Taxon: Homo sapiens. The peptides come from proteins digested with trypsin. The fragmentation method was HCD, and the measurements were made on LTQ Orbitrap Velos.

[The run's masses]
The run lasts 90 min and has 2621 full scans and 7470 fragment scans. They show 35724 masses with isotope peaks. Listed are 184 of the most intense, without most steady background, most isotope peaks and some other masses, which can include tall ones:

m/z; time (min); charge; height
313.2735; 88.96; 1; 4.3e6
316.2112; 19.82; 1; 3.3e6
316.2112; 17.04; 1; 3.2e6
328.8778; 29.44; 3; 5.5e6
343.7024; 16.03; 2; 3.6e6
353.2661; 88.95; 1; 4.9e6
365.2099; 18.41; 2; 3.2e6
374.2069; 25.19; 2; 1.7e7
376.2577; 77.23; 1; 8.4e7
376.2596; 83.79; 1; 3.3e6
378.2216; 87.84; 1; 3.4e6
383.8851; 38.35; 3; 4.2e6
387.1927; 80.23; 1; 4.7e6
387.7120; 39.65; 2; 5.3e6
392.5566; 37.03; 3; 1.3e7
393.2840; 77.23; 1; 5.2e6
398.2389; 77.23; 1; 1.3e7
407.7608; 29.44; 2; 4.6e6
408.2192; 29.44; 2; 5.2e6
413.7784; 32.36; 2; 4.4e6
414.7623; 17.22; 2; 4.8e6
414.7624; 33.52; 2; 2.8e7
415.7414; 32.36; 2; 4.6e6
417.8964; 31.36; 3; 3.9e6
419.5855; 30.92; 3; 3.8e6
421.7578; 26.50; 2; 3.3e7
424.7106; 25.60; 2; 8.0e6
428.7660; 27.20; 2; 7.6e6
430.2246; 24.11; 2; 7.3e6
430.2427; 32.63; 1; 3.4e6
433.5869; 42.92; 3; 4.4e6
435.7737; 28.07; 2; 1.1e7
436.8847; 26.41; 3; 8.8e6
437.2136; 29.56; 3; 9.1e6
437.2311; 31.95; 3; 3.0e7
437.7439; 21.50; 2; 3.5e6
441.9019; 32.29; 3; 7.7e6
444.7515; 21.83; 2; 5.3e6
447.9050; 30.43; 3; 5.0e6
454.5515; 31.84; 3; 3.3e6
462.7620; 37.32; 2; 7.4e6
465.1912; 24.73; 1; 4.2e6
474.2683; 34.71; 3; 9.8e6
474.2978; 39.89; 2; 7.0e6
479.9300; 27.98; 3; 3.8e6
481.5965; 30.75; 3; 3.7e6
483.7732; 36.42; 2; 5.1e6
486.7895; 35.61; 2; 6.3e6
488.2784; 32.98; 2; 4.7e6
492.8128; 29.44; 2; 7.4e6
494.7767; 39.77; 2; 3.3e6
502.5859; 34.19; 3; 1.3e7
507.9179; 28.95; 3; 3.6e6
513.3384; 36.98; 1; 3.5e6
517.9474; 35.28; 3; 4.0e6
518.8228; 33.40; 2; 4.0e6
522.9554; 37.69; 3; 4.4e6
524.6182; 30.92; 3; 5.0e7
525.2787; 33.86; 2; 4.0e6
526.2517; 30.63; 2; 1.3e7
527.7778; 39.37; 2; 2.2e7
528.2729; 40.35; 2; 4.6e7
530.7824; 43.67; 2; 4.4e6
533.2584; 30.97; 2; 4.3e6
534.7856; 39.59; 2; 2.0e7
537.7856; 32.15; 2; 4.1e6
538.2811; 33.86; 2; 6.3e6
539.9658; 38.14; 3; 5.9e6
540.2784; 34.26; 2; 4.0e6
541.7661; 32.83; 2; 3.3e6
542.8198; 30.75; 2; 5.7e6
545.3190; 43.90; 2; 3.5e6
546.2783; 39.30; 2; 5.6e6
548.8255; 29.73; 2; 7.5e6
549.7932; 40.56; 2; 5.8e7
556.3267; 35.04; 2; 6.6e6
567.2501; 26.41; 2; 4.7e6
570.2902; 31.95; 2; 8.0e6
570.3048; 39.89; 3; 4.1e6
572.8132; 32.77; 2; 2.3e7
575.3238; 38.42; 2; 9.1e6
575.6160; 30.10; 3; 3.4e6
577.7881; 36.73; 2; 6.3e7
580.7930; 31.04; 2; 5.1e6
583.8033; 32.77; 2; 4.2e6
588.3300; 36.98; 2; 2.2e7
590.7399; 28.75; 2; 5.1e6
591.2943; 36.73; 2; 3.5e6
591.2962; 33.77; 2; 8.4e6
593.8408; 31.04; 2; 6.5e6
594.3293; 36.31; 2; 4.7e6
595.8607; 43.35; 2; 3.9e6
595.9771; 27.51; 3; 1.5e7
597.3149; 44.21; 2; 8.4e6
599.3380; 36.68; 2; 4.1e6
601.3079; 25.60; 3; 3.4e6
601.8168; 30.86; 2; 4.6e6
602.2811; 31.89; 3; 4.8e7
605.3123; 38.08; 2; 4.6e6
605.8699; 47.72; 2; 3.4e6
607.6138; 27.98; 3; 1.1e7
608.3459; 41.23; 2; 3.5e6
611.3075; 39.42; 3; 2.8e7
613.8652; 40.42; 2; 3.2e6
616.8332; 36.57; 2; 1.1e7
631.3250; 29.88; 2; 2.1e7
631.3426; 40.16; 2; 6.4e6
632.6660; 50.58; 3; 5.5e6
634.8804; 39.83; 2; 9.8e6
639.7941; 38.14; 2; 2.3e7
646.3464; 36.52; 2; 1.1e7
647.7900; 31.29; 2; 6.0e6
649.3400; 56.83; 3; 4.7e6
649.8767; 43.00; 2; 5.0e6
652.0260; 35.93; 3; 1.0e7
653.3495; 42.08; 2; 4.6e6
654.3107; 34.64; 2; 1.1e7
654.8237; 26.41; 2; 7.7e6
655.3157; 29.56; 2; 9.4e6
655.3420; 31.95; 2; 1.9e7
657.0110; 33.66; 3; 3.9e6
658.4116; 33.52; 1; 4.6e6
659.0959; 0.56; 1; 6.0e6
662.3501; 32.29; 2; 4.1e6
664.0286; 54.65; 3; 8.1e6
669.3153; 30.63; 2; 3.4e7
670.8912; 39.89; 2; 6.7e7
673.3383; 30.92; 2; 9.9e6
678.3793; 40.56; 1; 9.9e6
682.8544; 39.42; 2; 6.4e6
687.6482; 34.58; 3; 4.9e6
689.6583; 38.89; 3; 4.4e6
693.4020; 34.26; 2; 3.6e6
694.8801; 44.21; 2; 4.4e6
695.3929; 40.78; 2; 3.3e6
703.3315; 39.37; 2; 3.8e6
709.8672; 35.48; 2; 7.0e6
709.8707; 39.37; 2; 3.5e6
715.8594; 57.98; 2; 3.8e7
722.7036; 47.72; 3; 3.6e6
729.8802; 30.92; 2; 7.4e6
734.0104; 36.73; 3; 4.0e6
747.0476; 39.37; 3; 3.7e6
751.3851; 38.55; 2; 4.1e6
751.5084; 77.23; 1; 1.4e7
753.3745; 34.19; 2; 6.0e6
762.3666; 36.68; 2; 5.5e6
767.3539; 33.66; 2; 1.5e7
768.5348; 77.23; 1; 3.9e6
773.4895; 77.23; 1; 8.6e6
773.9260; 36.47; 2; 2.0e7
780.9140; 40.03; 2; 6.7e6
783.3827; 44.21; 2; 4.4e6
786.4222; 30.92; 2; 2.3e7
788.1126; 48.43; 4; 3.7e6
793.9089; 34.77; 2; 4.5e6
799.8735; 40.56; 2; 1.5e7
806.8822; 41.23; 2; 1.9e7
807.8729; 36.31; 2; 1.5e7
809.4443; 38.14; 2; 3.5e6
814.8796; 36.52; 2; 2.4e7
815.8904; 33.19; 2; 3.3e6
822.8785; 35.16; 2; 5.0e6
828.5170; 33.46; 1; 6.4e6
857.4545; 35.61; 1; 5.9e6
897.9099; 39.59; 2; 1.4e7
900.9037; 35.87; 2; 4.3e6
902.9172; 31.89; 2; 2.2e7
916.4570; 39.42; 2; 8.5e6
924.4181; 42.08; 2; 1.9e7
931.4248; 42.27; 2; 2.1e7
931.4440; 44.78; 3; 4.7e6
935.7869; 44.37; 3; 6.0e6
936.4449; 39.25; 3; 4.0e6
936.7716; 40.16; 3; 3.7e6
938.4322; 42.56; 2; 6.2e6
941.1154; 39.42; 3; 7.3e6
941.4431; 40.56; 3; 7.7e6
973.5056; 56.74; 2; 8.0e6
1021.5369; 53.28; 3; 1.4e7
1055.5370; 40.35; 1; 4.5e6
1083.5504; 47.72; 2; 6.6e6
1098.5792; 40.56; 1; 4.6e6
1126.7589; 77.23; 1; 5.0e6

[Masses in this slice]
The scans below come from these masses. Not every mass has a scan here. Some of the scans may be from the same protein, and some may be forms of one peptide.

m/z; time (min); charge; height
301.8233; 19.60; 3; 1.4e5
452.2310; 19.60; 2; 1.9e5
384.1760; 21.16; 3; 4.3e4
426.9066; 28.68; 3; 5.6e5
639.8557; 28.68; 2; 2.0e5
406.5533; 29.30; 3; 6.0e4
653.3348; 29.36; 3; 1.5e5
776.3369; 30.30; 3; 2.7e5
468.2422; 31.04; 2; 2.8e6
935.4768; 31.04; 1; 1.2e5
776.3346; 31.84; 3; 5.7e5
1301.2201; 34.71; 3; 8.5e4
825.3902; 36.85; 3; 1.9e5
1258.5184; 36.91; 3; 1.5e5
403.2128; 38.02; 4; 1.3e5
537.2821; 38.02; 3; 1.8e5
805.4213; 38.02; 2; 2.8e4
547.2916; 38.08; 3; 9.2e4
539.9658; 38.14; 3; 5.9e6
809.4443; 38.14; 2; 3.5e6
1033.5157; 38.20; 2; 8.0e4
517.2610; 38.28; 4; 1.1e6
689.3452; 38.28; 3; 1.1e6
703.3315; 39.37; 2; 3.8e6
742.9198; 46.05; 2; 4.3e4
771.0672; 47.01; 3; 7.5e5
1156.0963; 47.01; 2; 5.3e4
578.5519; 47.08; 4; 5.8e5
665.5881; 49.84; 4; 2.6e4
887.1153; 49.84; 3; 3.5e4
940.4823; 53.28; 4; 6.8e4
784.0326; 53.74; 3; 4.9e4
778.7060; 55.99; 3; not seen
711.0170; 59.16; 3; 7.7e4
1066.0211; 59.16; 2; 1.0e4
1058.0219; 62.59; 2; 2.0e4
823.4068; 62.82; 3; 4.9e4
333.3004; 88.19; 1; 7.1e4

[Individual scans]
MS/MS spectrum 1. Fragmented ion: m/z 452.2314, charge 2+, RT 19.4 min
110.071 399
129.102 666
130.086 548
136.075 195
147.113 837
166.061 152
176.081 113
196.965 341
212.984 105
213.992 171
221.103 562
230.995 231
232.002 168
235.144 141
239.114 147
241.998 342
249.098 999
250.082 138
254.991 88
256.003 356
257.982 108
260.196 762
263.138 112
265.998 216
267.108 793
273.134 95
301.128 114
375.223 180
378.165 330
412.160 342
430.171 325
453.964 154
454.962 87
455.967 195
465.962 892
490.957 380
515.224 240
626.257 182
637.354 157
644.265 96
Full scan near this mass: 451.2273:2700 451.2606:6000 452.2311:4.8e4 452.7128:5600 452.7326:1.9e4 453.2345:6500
Rank 1: EHYVDLK
Certainty: near certain
Matched peaks: b2-H2O 249.098 | y1 147.113 | b2 267.108 | y2 260.196 | y1-H2O 129.102 | y1-NH3 130.086 | immonium H 110.071 | b3-H2O 412.160 | int(YVD) 378.165 | b3 430.171 | int(HYVD) 515.224 | immonium Y 136.075 | b5-H2O 626.257 | y3 375.223 | y5 637.354 | a2 239.114 | int(YV-CO) 235.144 | int(HY) 301.128 | int(YV) 263.138 | b5 644.265 | int(HY-CO) 273.134

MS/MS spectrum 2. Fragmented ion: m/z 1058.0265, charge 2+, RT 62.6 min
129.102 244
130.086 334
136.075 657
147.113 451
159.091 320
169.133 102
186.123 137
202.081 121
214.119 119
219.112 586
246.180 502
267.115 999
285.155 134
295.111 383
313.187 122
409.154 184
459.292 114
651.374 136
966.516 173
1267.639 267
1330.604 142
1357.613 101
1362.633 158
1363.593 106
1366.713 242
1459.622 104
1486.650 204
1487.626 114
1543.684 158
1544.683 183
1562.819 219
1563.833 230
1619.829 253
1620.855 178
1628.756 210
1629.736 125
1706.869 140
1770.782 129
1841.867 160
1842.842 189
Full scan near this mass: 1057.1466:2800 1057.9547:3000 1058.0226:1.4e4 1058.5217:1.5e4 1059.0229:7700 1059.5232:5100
Rank 1: YMNSGPVVAMVWEGLNVVK + a sodium ion in place of a proton (+21.982 Da) (site open)
Certainty: very likely
Matched peaks: a2 267.115 | immonium Y 136.075 | y2 246.180 | y1 147.113 | b2 295.111 | y1-NH3 130.086 | immonium W 159.091 | y11 1267.639 | y15 1619.829 | y1-H2O 129.102 | y12 1366.713 | y14 iso1 1563.833 | y14 1562.819 | b13 1486.650 | b3 409.154 | b14 iso1 1544.683 | y8 966.516 | b14 1543.684 | y16 1706.869 | int(NV-CO) 186.123 | int(GLN) 285.155 | b16 1770.782 | int(NVV) 313.187 | int(NS) 202.081 | int(NV) 214.119 | y4 459.292

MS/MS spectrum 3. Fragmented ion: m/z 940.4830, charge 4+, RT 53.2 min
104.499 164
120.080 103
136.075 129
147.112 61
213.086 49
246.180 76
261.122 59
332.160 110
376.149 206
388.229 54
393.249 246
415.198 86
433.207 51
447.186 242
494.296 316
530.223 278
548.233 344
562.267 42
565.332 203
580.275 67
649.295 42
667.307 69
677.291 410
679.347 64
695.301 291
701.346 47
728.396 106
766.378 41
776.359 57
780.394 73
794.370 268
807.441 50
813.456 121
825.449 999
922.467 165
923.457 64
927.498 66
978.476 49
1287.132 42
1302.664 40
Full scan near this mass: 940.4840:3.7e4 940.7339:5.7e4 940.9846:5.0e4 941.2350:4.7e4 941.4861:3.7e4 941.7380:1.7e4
Rank 1: RLNSKPQDLTDAYGPPSNFLEIDIFNPQTVGVGR
Certainty: toss-up
Matched peaks: b8-NH3 922.467 | immonium Y 136.075 | y8 813.456 | immonium F 120.080 | b14 2+ 780.394 | y9 927.498 | y4 388.229 | b7-NH3 807.441 | b19 3+ 701.346

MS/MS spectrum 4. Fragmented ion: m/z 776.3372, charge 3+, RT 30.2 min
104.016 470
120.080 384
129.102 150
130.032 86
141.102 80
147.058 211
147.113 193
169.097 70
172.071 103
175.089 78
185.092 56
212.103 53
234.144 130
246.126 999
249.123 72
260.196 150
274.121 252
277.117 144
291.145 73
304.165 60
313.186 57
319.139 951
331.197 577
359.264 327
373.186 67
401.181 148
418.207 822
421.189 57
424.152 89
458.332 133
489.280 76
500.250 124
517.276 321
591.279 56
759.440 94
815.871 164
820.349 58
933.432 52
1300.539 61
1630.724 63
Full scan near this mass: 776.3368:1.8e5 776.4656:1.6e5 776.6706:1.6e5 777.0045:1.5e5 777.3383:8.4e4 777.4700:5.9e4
Rank 1: C(pam)VFEM(ox)PNENDKLNDMEPSK
Certainty: likely
Matched peaks: a2 246.126 | y3 331.197 | immonium F 120.080 | b2 274.121 | a1 147.058 | y1 147.113 | y14 2+ 815.871 | y1-H2O 129.102 | int(FE) 277.117 | y2 234.144 | int(FEM(ox)) 424.152 | int(FE-CO) 249.123 | y14 1630.724 | y7 820.349 | b3 421.189 | y3-H2O 313.186 | int(PS) 185.092 | y5 591.279 | int(PN) 212.103 | y8 933.432

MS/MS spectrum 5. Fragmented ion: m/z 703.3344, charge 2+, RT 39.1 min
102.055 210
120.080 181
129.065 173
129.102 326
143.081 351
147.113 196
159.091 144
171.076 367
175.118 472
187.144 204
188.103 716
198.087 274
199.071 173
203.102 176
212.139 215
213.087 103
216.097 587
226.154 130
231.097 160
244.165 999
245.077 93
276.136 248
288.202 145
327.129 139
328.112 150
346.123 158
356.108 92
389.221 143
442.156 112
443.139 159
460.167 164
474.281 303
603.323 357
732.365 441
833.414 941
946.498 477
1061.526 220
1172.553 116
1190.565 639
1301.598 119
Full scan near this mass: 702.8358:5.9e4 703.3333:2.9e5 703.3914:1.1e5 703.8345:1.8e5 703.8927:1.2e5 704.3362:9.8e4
Rank 1: NTEDLTEEWLR
Certainty: near certain
Matched peaks: y6 833.414 | a2 188.103 | y9 1190.565 | b2 216.097 | y7 946.498 | y1 175.118 | y5 732.365 | y4 603.323 | y3 474.281 | b2-H2O 198.087 | y8 1061.526 | immonium E 102.055 | int(TE-CO) 203.102 | b2-NH3 199.071 | b4 460.167 | int(TE) 231.097 | b4-NH3 443.139 | int(TED) 346.123 | b3-NH3 328.112 | y2 288.202 | immonium W 159.091 | b3-H2O 327.129 | y9-H2O 1172.553 | b4-H2O 442.156 | int(TE-H2O) 213.087 | int(ED) 245.077

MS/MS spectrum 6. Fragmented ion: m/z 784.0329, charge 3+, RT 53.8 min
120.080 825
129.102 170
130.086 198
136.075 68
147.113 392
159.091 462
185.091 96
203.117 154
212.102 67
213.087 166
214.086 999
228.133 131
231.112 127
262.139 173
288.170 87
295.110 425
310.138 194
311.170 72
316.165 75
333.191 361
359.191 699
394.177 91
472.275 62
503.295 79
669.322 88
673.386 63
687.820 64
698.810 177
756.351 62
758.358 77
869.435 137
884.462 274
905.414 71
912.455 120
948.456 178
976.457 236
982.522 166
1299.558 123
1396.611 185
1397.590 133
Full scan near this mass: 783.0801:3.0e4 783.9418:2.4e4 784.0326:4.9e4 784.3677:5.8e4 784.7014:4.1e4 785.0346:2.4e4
Rank 1: FM(ox)VQTIFAPPNTSDMEAVWK with a sodium ion in place of a proton (+21.982 Da); the site is not settled
Certainty: toss-up
Matched peaks: immonium F 120.080 | immonium W 159.091 | b2 295.110 | y1 147.113 | y2 333.191 | y1-NH3 130.086 | y12 1396.611 | y12 2+ 698.810 | y1-H2O 129.102 | int(VQ) 228.133 | b2-CH4SO 231.112 | y11 1299.558 | b3 394.177 | y4 503.295 | y2-NH3 316.165 | int(PN) 212.102

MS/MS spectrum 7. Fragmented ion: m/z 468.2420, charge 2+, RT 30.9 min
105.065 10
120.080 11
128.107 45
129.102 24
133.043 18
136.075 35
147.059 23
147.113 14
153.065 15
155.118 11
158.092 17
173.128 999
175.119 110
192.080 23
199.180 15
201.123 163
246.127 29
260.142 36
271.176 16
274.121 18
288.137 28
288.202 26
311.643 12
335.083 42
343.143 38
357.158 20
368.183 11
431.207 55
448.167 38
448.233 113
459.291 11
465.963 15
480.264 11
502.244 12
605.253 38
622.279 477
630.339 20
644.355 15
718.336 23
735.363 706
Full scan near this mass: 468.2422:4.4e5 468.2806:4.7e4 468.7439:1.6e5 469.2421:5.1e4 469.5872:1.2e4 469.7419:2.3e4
Rank 1: SILC(pam)C(cam)LR
Certainty: very likely
Matched peaks: a2 173.128 | y5 735.363 | y4 622.279 | b2 201.123 | y3 448.233 | y1 175.119 | y3-NH3 431.207 | int(C(pam)C(cam)) 335.083 | y4-NH3 605.253 | int(LC(pam)C(cam)) 448.167 | int(LC(pam)-CO) 260.142 | int(C(cam)L-CO) 246.127 | int(LC(pam)) 288.137 | y2 288.202 | y5-NH3 718.336 | immonium C(cam) 133.043 | int(C(cam)L) 274.121 | y1-NH3 158.092 | y2-NH3 271.176 | y4 2+ 311.643 | y5 2+ 368.183

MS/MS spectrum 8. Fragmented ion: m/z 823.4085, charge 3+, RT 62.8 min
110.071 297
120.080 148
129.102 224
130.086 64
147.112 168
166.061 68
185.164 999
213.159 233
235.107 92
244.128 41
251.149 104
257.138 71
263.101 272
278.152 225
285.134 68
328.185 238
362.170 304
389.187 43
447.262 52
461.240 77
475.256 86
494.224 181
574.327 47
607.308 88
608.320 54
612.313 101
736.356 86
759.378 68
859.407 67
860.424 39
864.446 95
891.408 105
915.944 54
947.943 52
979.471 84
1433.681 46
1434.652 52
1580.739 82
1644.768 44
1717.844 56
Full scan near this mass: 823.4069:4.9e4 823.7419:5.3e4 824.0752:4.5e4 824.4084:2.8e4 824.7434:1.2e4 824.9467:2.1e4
Rank 1: LVDFVIHFM(ox)EEIDKEISEMK
Certainty: near certain
Matched peaks: a2 185.164 | int(VDF) 362.170 | immonium H 110.071 | int(DF) 263.101 | b3 328.185 | b2 213.159 | y2 278.152 | y1-H2O 129.102 | y4 494.224 | y1 147.112 | immonium F 120.080 | y14 2+ 891.408 | int(IH) 251.149 | y7 864.446 | int(DF-CO) 235.107 | y5 607.308 | y6 736.356 | b4 475.256 | y8 979.471 | y13-CH4SO 1580.739 | int(VDFV) 461.240 | int(HF-CO) 257.138 | int(HF) 285.134 | y14-CH4SO 2+ 859.407 | y1-NH3 130.086 | y15-CH4SO 2+ 915.944 | y15 2+ 947.943 | b5 574.327 | y12-CH4SO 1433.681 | y13 1644.768 | y3-H2O 389.187 | int(DK) 244.128

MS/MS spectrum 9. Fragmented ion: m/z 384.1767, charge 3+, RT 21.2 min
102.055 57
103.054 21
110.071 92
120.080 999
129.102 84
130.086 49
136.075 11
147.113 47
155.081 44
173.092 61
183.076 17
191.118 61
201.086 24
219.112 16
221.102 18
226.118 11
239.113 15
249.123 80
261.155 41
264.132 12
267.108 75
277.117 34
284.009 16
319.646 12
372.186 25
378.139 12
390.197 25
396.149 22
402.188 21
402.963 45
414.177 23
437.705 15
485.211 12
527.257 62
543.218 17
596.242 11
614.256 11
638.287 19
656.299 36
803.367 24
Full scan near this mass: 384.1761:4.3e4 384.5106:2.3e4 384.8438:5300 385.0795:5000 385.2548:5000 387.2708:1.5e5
Rank 1: FEAFEHENK
Certainty: near certain
Matched peaks: immonium F 120.080 | immonium H 110.071 | y1-H2O 129.102 | a2 249.123 | int(EH) 267.108 | y4 527.257 | int(EA-CO) 173.092 | int(AF-CO) 191.118 | immonium E 102.055 | y1-NH3 130.086 | y1 147.113 | y2 261.155 | y5 656.299 | b2 277.117 | y3 390.197 | y3-H2O 372.186 | int(EA) 201.086 | y6 803.367 | int(FEH) 414.177 | int(EHE) 396.149 | y6 2+ 402.188 | y5-H2O 638.287 | int(EA-H2O) 183.076 | int(FEHE) 543.218 | int(AF) 219.112 | int(EH-CO) 239.113 | y7 2+ 437.705 | y5-H2O 2+ 319.646 | int(AFEH) 485.211 | int(EHE-H2O) 378.139 | y4 2+ 264.132

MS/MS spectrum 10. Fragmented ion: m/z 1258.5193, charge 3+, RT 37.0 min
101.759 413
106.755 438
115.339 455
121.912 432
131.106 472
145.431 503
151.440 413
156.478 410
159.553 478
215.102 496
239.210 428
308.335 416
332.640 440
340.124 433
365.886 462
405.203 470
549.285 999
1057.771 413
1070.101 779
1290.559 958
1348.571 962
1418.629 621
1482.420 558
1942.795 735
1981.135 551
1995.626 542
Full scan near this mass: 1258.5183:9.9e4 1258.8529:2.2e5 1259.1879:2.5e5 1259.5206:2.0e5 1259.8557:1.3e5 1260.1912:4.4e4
Rank 1: VDVDEYDENKFVDEEDGGDGQAGPDEGEVDSC(cam)LR(me)
Certainty: long shot
Alternatives: VDVDEYDENKFVDEEDGGDGQAGPDEGEVD(me)SC(cam)LR (long shot); VDVDEYDENKFVDEEDGGDGQAGPD(me)EGEVDSC(cam)LR (long shot)
Matched peaks, taking the likeliest candidate: y4 549.285 | y11 1290.559 | y13 1418.629 | b2 215.102

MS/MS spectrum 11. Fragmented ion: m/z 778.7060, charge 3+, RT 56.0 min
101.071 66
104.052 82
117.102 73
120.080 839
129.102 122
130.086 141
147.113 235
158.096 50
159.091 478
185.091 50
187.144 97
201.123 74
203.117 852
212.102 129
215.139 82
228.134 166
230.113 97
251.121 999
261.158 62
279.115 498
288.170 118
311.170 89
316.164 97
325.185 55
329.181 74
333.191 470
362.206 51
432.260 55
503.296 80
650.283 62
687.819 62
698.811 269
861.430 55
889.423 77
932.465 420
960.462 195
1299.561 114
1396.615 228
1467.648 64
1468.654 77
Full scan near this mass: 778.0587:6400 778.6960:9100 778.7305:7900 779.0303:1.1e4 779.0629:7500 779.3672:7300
Rank 1: FMVQTIFAPPNTSDMEAVWK and a sodium ion in place of a proton (+21.982 Da), position not fixed by the fragments
Certainty: toss-up
Matched peaks: a2 251.121 | immonium F 120.080 | b2 279.115 | immonium W 159.091 | y2 333.191 | y12 2+ 698.811 | y1 147.113 | y12 1396.615 | int(VQ) 228.134 | y1-NH3 130.086 | int(PN) 212.102 | y1-H2O 129.102 | y11 1299.561 | y2-NH3 316.164 | int(QT) 230.113 | int(TI-CO) 187.144 | int(VQT-H2O) 311.170 | immonium M 104.052 | int(TI) 215.139 | y4 503.296 | y13 iso1 1468.654 | int(VQT) 329.181 | immonium Q 101.071 | y13 1467.648 | int(IF) 261.158 | y11 2+ 650.283 | y3 432.260 | int(TIF) 362.206

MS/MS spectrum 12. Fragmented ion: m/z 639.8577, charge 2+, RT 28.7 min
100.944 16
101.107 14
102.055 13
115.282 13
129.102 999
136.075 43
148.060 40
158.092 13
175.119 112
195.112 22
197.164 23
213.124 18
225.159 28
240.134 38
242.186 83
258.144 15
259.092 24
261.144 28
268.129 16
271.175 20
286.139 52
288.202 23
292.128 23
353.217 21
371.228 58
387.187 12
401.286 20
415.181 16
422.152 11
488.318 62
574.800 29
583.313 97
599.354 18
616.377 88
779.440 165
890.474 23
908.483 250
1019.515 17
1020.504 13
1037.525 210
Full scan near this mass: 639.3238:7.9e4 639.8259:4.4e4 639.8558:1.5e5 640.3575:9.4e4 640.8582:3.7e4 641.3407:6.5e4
Rank 1: LKEEYQSLIR
Certainty: near certain
Matched peaks: y7 908.483 | y8 1037.525 | y6 779.440 | y1 175.119 | y9 2+ 583.313 | y5 616.377 | b2 242.186 | y4 488.318 | b3 371.228 | immonium Y 136.075 | int(KE-H2O) 240.134 | y9-NH3 2+ 574.800 | b2-NH3 225.159 | int(EE) 259.092 | y2 288.202 | int(YQ) 292.128 | y7-H2O 890.474 | b3-H2O 353.217 | y2-NH3 271.175 | y3 401.286 | y5-NH3 599.354 | y8-H2O 1019.515 | int(KE) 258.144 | immonium K 101.107 | y1-NH3 158.092 | immonium E 102.055 | y8-NH3 1020.504 | int(KEE) 387.187 | int(EEY) 422.152

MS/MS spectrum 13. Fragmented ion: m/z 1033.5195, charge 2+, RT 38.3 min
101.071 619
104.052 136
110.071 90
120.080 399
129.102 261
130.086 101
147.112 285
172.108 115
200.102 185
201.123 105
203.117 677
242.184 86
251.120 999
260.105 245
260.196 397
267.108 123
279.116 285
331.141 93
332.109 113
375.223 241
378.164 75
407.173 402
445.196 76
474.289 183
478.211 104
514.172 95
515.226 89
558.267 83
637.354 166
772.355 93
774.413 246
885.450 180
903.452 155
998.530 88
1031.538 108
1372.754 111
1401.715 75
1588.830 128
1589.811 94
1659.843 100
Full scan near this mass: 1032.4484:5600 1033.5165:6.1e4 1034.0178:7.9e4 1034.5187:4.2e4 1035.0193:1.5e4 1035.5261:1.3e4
Relative to scan 1, the neutral mass is about 1162.58 Da heavier. Shared peaks include scan 1's y1, y2, y3 and y5.
Rank 1: FMQASEDLLKEHYVDLK
Certainty: near certain
Matched peaks: a2 251.120 | immonium Q 101.071 | b3 407.173 | immonium F 120.080 | y2 260.196 | y1 147.112 | b2 279.116 | y1-H2O 129.102 | y6 774.413 | int(MQ) 260.105 | y3 375.223 | int(QA) 200.102 | y4 474.289 | y7-H2O 885.450 | y5 637.354 | y7 903.452 | immonium M 104.052 | y13 1588.830 | int(EH) 267.108 | int(QA-CO) 172.108 | int(SED) 332.109 | y11 1372.754 | b4 478.211 | y1-NH3 130.086 | y14 1659.843 | int(MQA) 331.141 | immonium H 110.071 | int(HYVD) 515.226 | y2-H2O 242.184 | int(KEHY) 558.267 | int(YVD) 378.164

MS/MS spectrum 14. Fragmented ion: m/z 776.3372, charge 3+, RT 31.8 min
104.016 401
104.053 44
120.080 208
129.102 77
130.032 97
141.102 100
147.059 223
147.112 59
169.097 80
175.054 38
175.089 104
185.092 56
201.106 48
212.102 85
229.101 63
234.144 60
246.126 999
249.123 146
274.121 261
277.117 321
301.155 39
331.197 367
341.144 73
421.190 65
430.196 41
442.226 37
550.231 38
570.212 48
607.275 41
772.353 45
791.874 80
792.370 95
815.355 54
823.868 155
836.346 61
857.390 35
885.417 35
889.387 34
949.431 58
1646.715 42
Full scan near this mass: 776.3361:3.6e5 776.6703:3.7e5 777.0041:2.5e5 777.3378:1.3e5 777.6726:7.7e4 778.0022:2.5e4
Rank 1: C(pam)VFEMPNENDKLNDM(ox)EPSK
Certainty: likely
Matched peaks: a2 246.126 | y3 331.197 | int(FE) 277.117 | b2 274.121 | a1 147.059 | immonium F 120.080 | y14 2+ 823.868 | int(FE-CO) 249.123 | y14-CH4SO 2+ iso1 792.370 | int(PN) 212.102 | y14-CH4SO 2+ 791.874 | y1-H2O 129.102 | int(PNE) 341.144 | b3 421.190 | int(MP) 229.101 | y7 836.346 | y2 234.144 | y1 147.112 | y8 949.431 | int(PS) 185.092 | y14-NH3 2+ 815.355 | int(PNEND) 570.212 | int(MP-CO) 201.106 | immonium M 104.053 | y14 1646.715 | y5 607.275 | b4 550.231 | y4-H2O 442.226 | y15-CH4SO 2+ 857.390 | y15 2+ 889.387

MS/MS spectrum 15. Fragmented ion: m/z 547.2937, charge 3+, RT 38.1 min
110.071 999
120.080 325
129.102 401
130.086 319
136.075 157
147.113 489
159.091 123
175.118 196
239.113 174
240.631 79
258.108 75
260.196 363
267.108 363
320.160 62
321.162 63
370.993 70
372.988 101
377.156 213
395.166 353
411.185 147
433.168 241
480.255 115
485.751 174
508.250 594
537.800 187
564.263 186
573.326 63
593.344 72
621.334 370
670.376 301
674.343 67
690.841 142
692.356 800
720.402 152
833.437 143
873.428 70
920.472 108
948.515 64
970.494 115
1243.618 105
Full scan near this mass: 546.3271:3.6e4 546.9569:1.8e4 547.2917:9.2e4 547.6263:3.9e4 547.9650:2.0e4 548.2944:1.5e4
Rank 1: HEQILVLDPPTDLK and a sodium ion in place of a proton (+21.982 Da), position not fixed by the fragments
Certainty: very likely
Matched peaks: immonium H 110.071 | b4 508.250 | y1 147.113 | y1-H2O 129.102 | b5 621.334 | y2 260.196 | b2 267.108 | b3 395.166 | y1-NH3 130.086 | y6 670.376 | int(D(na)PPT) 433.168 | b3-H2O 377.156 | a2 239.113 | b8 2+ 485.751 | b6 720.402 | int(PPTD) 411.185 | b12 2+ 690.841 | a4 480.255 | b8 970.494 | y8 920.472 | int(EQ) 258.108 | y5 573.326

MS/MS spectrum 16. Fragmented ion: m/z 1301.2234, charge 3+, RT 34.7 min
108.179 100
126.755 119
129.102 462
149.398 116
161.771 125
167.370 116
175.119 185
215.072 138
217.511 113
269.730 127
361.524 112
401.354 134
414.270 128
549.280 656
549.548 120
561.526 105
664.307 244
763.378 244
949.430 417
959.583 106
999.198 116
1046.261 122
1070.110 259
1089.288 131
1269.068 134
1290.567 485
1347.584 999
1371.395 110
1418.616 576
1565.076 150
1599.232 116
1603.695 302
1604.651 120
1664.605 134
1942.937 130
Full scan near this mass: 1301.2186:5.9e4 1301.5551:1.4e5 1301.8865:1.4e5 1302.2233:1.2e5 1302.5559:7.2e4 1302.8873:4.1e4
Rank 1: KVDVDEYDENKFVDEEDGGDGQAGPDEGEVDSC(pam)LR
Certainty: toss-up
Matched peaks: y12 1347.584 | y4 549.280 | y13 1418.616 | y11 1290.567 | y8 949.430 | y15 1603.695 | y6 763.378 | y5 664.307 | y1 175.119

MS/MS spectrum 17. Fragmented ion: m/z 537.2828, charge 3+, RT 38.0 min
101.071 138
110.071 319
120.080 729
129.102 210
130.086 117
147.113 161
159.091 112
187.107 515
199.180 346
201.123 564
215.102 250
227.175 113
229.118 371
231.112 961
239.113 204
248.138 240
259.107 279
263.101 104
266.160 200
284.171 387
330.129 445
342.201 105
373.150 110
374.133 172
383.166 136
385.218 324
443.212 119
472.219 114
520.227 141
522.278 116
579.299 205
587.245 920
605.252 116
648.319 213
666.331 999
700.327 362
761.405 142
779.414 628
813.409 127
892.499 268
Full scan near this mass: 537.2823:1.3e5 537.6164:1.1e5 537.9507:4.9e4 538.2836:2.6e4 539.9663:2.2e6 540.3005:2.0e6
Rank 1: QFDVDILISGHTHK
Certainty: near certain
Matched peaks: y6 666.331 | b5-H2O 587.245 | immonium F 120.080 | y7 779.414 | int(IS) 201.123 | int(DV-CO) 187.107 | int(DVD) 330.129 | y2 284.171 | int(DI) 229.118 | b6-H2O 700.327 | int(IL-CO) 199.180 | y3 385.218 | immonium H 110.071 | b2-NH3 259.107 | y8 892.499 | int(DV) 215.102 | a2 248.138 | y6-H2O 648.319 | y1-H2O 129.102 | y5 579.299 | int(HT) 239.113 | y2-H2O 266.160 | b3-NH3 374.133 | y1 147.113 | y7-H2O 761.405 | a1 101.071 | int(SGHT) 383.166 | b7-H2O 813.409 | int(DVDI) 443.212 | y1-NH3 130.086 | b5 605.252 | y4 522.278 | b4-H2O 472.219 | int(IL) 227.175 | b3-H2O 373.150 | int(DIL) 342.201 | int(FD) 263.101

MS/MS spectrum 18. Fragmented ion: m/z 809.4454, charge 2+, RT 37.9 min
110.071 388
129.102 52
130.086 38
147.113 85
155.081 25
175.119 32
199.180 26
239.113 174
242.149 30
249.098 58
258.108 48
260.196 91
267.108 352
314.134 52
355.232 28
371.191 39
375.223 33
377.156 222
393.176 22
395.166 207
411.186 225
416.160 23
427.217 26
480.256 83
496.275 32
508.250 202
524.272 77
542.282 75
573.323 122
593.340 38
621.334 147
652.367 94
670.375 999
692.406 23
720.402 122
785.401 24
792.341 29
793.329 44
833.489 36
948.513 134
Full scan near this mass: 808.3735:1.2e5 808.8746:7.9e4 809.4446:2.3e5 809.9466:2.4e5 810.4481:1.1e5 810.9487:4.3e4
Compared with scan 15, this peptide measures about 21.98 Da lighter. Recurring here: scan 15's b3, b4, b5, b6, y1, y2, y5 and y6. Shifted by that mass: that scan's b8 to 948.513.
Rank 1: HEQILVLDPPTDLK
Certainty: near certain
Matched peaks: y6 670.375 | immonium H 110.071 | b2 267.108 | int(DPPT) 411.186 | b3-H2O 377.156 | b3 395.166 | b4 508.250 | a2 239.113 | b5 621.334 | b8 948.513 | y5 573.323 | b6 720.402 | y6-H2O 652.367 | y2 260.196 | y1 147.113 | a4 480.256 | int(PPTDL) 524.272 | b2-H2O 249.098 | y1-H2O 129.102 | int(PTD) 314.134 | int(EQ) 258.108 | int(EQI) 371.191 | y1-NH3 130.086 | a5 593.340 | b7 833.489 | y3 375.223 | int(QI) 242.149 | int(QIL) 355.232 | int(PTDL) 427.217 | y7 785.401 | a6 692.406

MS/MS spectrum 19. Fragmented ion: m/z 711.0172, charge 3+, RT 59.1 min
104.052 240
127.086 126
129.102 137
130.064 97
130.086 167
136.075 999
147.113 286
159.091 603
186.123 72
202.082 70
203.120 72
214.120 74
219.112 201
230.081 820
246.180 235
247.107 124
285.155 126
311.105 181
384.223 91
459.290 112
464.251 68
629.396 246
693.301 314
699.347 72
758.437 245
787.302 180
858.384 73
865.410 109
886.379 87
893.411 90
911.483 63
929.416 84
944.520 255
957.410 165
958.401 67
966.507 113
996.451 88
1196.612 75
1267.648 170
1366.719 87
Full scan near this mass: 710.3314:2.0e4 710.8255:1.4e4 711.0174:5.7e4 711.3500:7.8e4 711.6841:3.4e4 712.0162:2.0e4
Against scan 2, the neutral mass is about 15.99 Da heavier. The peaks in common include scan 2's y1, y2, y4, y8, y11 and y12. Shifted by that mass: that scan's b2 to 311.105.
Rank 1: YM(ox)NSGPVVAMVWEGLNVVK with a sodium ion in place of a proton (+21.982 Da); the site is not settled
Certainty: very likely
Matched peaks: immonium Y 136.075 | immonium W 159.091 | y1 147.113 | y6 629.396 | immonium M 104.052 | y2 246.180 | b2 311.105 | y11 1267.648 | y1-NH3 130.086 | y1-H2O 129.102 | int(GLN) 285.155 | b2-CH4SO 247.107 | y8 966.507 | y4 459.290 | int(GLNV) 384.223 | y12 1366.719 | y10 1196.612 | int(NV) 214.120 | int(NV-CO) 186.123 | int(NS) 202.082

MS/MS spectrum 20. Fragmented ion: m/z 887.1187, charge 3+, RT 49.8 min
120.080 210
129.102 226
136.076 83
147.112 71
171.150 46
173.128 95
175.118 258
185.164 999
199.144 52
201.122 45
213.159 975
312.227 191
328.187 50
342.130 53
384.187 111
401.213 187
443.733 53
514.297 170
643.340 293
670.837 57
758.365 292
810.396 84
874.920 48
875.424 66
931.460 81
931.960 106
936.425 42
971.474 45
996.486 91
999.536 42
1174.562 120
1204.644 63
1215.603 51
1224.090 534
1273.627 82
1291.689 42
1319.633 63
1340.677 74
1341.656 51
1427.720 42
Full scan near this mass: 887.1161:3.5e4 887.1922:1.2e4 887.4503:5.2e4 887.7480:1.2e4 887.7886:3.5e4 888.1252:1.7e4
Rank 1: LVVLDEELEGISPDELKDELPER, carrying a sodium ion in place of a proton (+21.982 Da) at an undetermined site
Certainty: very likely
Matched peaks: a2 185.164 | b2 213.159 | y21 2+ 1224.090 | y5 643.340 | y6 758.365 | y1 175.118 | b3 312.227 | y3 401.213 | y4 514.297 | y20 2+ 1174.562 | y3-NH3 384.187 | y16 2+ iso1 931.960 | int(IS-CO) 173.128 | y22 2+ 1273.627 | y16 2+ 931.460 | y11 1340.677 | y15 2+ iso1 875.424 | y11 2+ 670.837 | y7 2+ 443.733 | int(PDE) 342.130 | int(VV) 199.144 | int(VLD) 328.187 | y15 2+ 874.920 | int(VV-CO) 171.150 | int(IS) 201.122 | y8 999.536

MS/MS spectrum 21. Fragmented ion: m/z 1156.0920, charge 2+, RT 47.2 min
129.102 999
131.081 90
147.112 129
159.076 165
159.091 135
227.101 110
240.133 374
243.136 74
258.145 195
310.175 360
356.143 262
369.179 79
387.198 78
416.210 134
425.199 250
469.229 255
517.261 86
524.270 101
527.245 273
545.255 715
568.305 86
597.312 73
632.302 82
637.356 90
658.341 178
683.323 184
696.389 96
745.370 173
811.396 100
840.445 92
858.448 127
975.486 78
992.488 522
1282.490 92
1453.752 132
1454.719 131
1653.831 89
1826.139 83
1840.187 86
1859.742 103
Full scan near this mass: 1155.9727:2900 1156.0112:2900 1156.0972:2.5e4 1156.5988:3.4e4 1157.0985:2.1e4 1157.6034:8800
Rank 1: SAEKEISLWFKPEELVDYK
Certainty: near certain
Matched peaks: y1-H2O 129.102 | b5 545.255 | y8 992.488 | int(EK-H2O) 240.133 | y2 310.175 | b5-H2O 527.245 | int(PEE) 356.143 | int(PEEL) 469.229 | y3 425.199 | int(EK) 258.145 | int(PEELVD) 683.323 | b6 658.341 | b7 745.370 | b2 159.076 | immonium W 159.091 | b4 416.210 | y11 1453.752 | y1 147.112 | b8 858.448 | int(PE) 227.101 | y4 524.270 | b8-H2O 840.445 | y5 637.356 | a2 131.081 | y13 1653.831 | a5 517.261 | y8-NH3 975.486 | int(SLW) 387.198

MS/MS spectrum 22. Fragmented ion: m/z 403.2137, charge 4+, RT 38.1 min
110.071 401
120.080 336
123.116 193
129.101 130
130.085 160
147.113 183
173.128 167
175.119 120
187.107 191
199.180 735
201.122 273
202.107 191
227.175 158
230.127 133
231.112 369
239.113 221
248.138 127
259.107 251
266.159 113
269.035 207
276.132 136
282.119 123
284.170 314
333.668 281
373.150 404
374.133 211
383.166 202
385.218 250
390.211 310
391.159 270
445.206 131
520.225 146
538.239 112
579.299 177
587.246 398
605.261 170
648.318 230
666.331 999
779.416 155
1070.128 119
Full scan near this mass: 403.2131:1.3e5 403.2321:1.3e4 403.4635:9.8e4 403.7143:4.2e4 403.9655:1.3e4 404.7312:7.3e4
The same neutral mass as scan 17, at another charge and at about the same time. The peaks in common include that scan's b5, y1, y2, y3, y5, y6 and y7.
Rank 1: QFDVDILISGHTHK
Certainty: near certain
Matched peaks: y6 666.331 | int(IL-CO) 199.180 | b3-H2O 373.150 | immonium H 110.071 | b5-H2O 587.246 | immonium F 120.080 | y2 284.170 | y7 2+ 390.211 | y6 2+ 333.668 | int(IS) 201.122 | b3 391.159 | b2-NH3 259.107 | y3 385.218 | y6-H2O 648.318 | int(HT) 239.113 | b3-NH3 374.133 | int(SGHT) 383.166 | y1 147.113 | y5 579.299 | b5 605.261 | int(IS-CO) 173.128 | y1-NH3 130.085 | int(IL) 227.175 | y7 779.416 | b2 276.132 | y1-H2O 129.101 | a2 248.138 | int(SGH) 282.119 | y2-H2O 266.159

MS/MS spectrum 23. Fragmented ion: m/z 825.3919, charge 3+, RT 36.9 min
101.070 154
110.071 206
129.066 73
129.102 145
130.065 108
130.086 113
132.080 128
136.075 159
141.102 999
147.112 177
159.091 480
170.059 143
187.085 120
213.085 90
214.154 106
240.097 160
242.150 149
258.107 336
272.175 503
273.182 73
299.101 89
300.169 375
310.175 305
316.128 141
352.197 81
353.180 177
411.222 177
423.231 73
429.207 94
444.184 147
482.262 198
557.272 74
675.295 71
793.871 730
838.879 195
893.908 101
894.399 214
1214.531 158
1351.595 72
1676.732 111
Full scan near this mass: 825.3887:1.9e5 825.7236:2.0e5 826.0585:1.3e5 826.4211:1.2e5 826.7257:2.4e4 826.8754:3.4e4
Rank 1: no reliable match

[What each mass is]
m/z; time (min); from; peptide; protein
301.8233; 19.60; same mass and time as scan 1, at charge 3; EHYVDLK; NME2 (or a close relative)
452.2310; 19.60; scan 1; EHYVDLK; NME2 (or a close relative)
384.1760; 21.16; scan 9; FEAFEHENK; VPS29
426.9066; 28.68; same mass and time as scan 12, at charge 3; LKEEYQSLIR; UFC1
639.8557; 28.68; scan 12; LKEEYQSLIR; UFC1
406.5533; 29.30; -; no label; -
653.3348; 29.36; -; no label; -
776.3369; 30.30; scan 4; C(pam)VFEM(ox)PNENDKLNDMEPSK (uncertain); VAPA, if the peptide is right
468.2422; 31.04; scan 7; SILC(pam)C(cam)LR; PTGES3
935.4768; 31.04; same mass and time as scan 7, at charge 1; SILC(pam)C(cam)LR; PTGES3
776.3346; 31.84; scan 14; C(pam)VFEMPNENDKLNDM(ox)EPSK (uncertain); VAPA, if the peptide is right
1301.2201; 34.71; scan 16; KVDVDEYDENKFVDEEDGGDGQAGPDEGEVDSC(pam)LR (only a guess); ARPC5, if the peptide is right
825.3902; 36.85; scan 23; no label; -
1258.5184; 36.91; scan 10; VDVDEYDENKFVDEEDGGDGQAGPDEGEVDSC(cam)LR(me) (only a guess); ARPC5, if the peptide is right
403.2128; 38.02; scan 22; QFDVDILISGHTHK; VPS29
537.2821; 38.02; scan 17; QFDVDILISGHTHK; VPS29
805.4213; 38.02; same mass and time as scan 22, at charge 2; QFDVDILISGHTHK; VPS29
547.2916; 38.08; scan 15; HEQILVLDPPTDLK, carrying a sodium ion in place of a proton (+21.982 Da) at an undetermined site; VAPA
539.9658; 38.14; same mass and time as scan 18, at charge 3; HEQILVLDPPTDLK; VAPA
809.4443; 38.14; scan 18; HEQILVLDPPTDLK; VAPA
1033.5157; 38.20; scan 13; FMQASEDLLKEHYVDLK; NME2 (or a close relative)
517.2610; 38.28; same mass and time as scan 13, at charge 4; FMQASEDLLKEHYVDLK; NME2 (or a close relative)
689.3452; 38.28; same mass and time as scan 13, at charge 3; FMQASEDLLKEHYVDLK; NME2 (or a close relative)
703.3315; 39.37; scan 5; NTEDLTEEWLR; GMFB
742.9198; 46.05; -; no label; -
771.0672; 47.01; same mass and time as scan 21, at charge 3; SAEKEISLWFKPEELVDYK; NME2 (or a close relative)
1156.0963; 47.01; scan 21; SAEKEISLWFKPEELVDYK; NME2 (or a close relative)
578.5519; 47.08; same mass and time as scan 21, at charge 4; SAEKEISLWFKPEELVDYK; NME2 (or a close relative)
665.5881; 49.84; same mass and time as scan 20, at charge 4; LVVLDEELEGISPDELKDELPER plus a sodium ion in place of a proton (+21.982 Da), site not determined; GMFB
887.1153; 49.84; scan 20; LVVLDEELEGISPDELKDELPER + a sodium ion in place of a proton (+21.982 Da) (site open); GMFB
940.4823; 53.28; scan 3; RLNSKPQDLTDAYGPPSNFLEIDIFNPQTVGVGR (uncertain); SNX12, if the peptide is right
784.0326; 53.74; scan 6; FM(ox)VQTIFAPPNTSDMEAVWK plus a sodium ion in place of a proton (+21.982 Da), site not determined (only a guess); VAPA, if the peptide is right
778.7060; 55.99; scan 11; FMVQTIFAPPNTSDMEAVWK with a sodium ion in place of a proton (+21.982 Da); the site is not settled (only a guess); VAPA, if the peptide is right
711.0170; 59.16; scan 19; YM(ox)NSGPVVAMVWEGLNVVK, carrying a sodium ion in place of a proton (+21.982 Da) at an undetermined site; NME2 (or a close relative)
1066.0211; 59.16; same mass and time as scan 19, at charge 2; YM(ox)NSGPVVAMVWEGLNVVK + a sodium ion in place of a proton (+21.982 Da) (site open); NME2 (or a close relative)
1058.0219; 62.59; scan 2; YMNSGPVVAMVWEGLNVVK plus a sodium ion in place of a proton (+21.982 Da), site not determined; NME2 (or a close relative)
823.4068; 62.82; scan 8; LVDFVIHFM(ox)EEIDKEISEMK; ARPC4
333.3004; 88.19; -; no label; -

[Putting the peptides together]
- Scans 1, 2, 13, 19 and 21: 4 peptides of Isoform 3 of Nucleoside diphosphate kinase B (NME2, P22392-2). These scans cover residues 40-56, 182-200 and 240-258 of its 267 residues. Each could also come from a close relative.
- Scans 5 and 20: 2 peptides of Glia maturation factor beta (GMFB, P60983). These scans cover residues 42-64 and 125-135 of its 142 residues.
- Scans 9, 17 and 22: 2 peptides of Vacuolar protein sorting-associated protein 29 (VPS29, Q9UBQ0). These scans cover residues 105-127 of its 182 residues.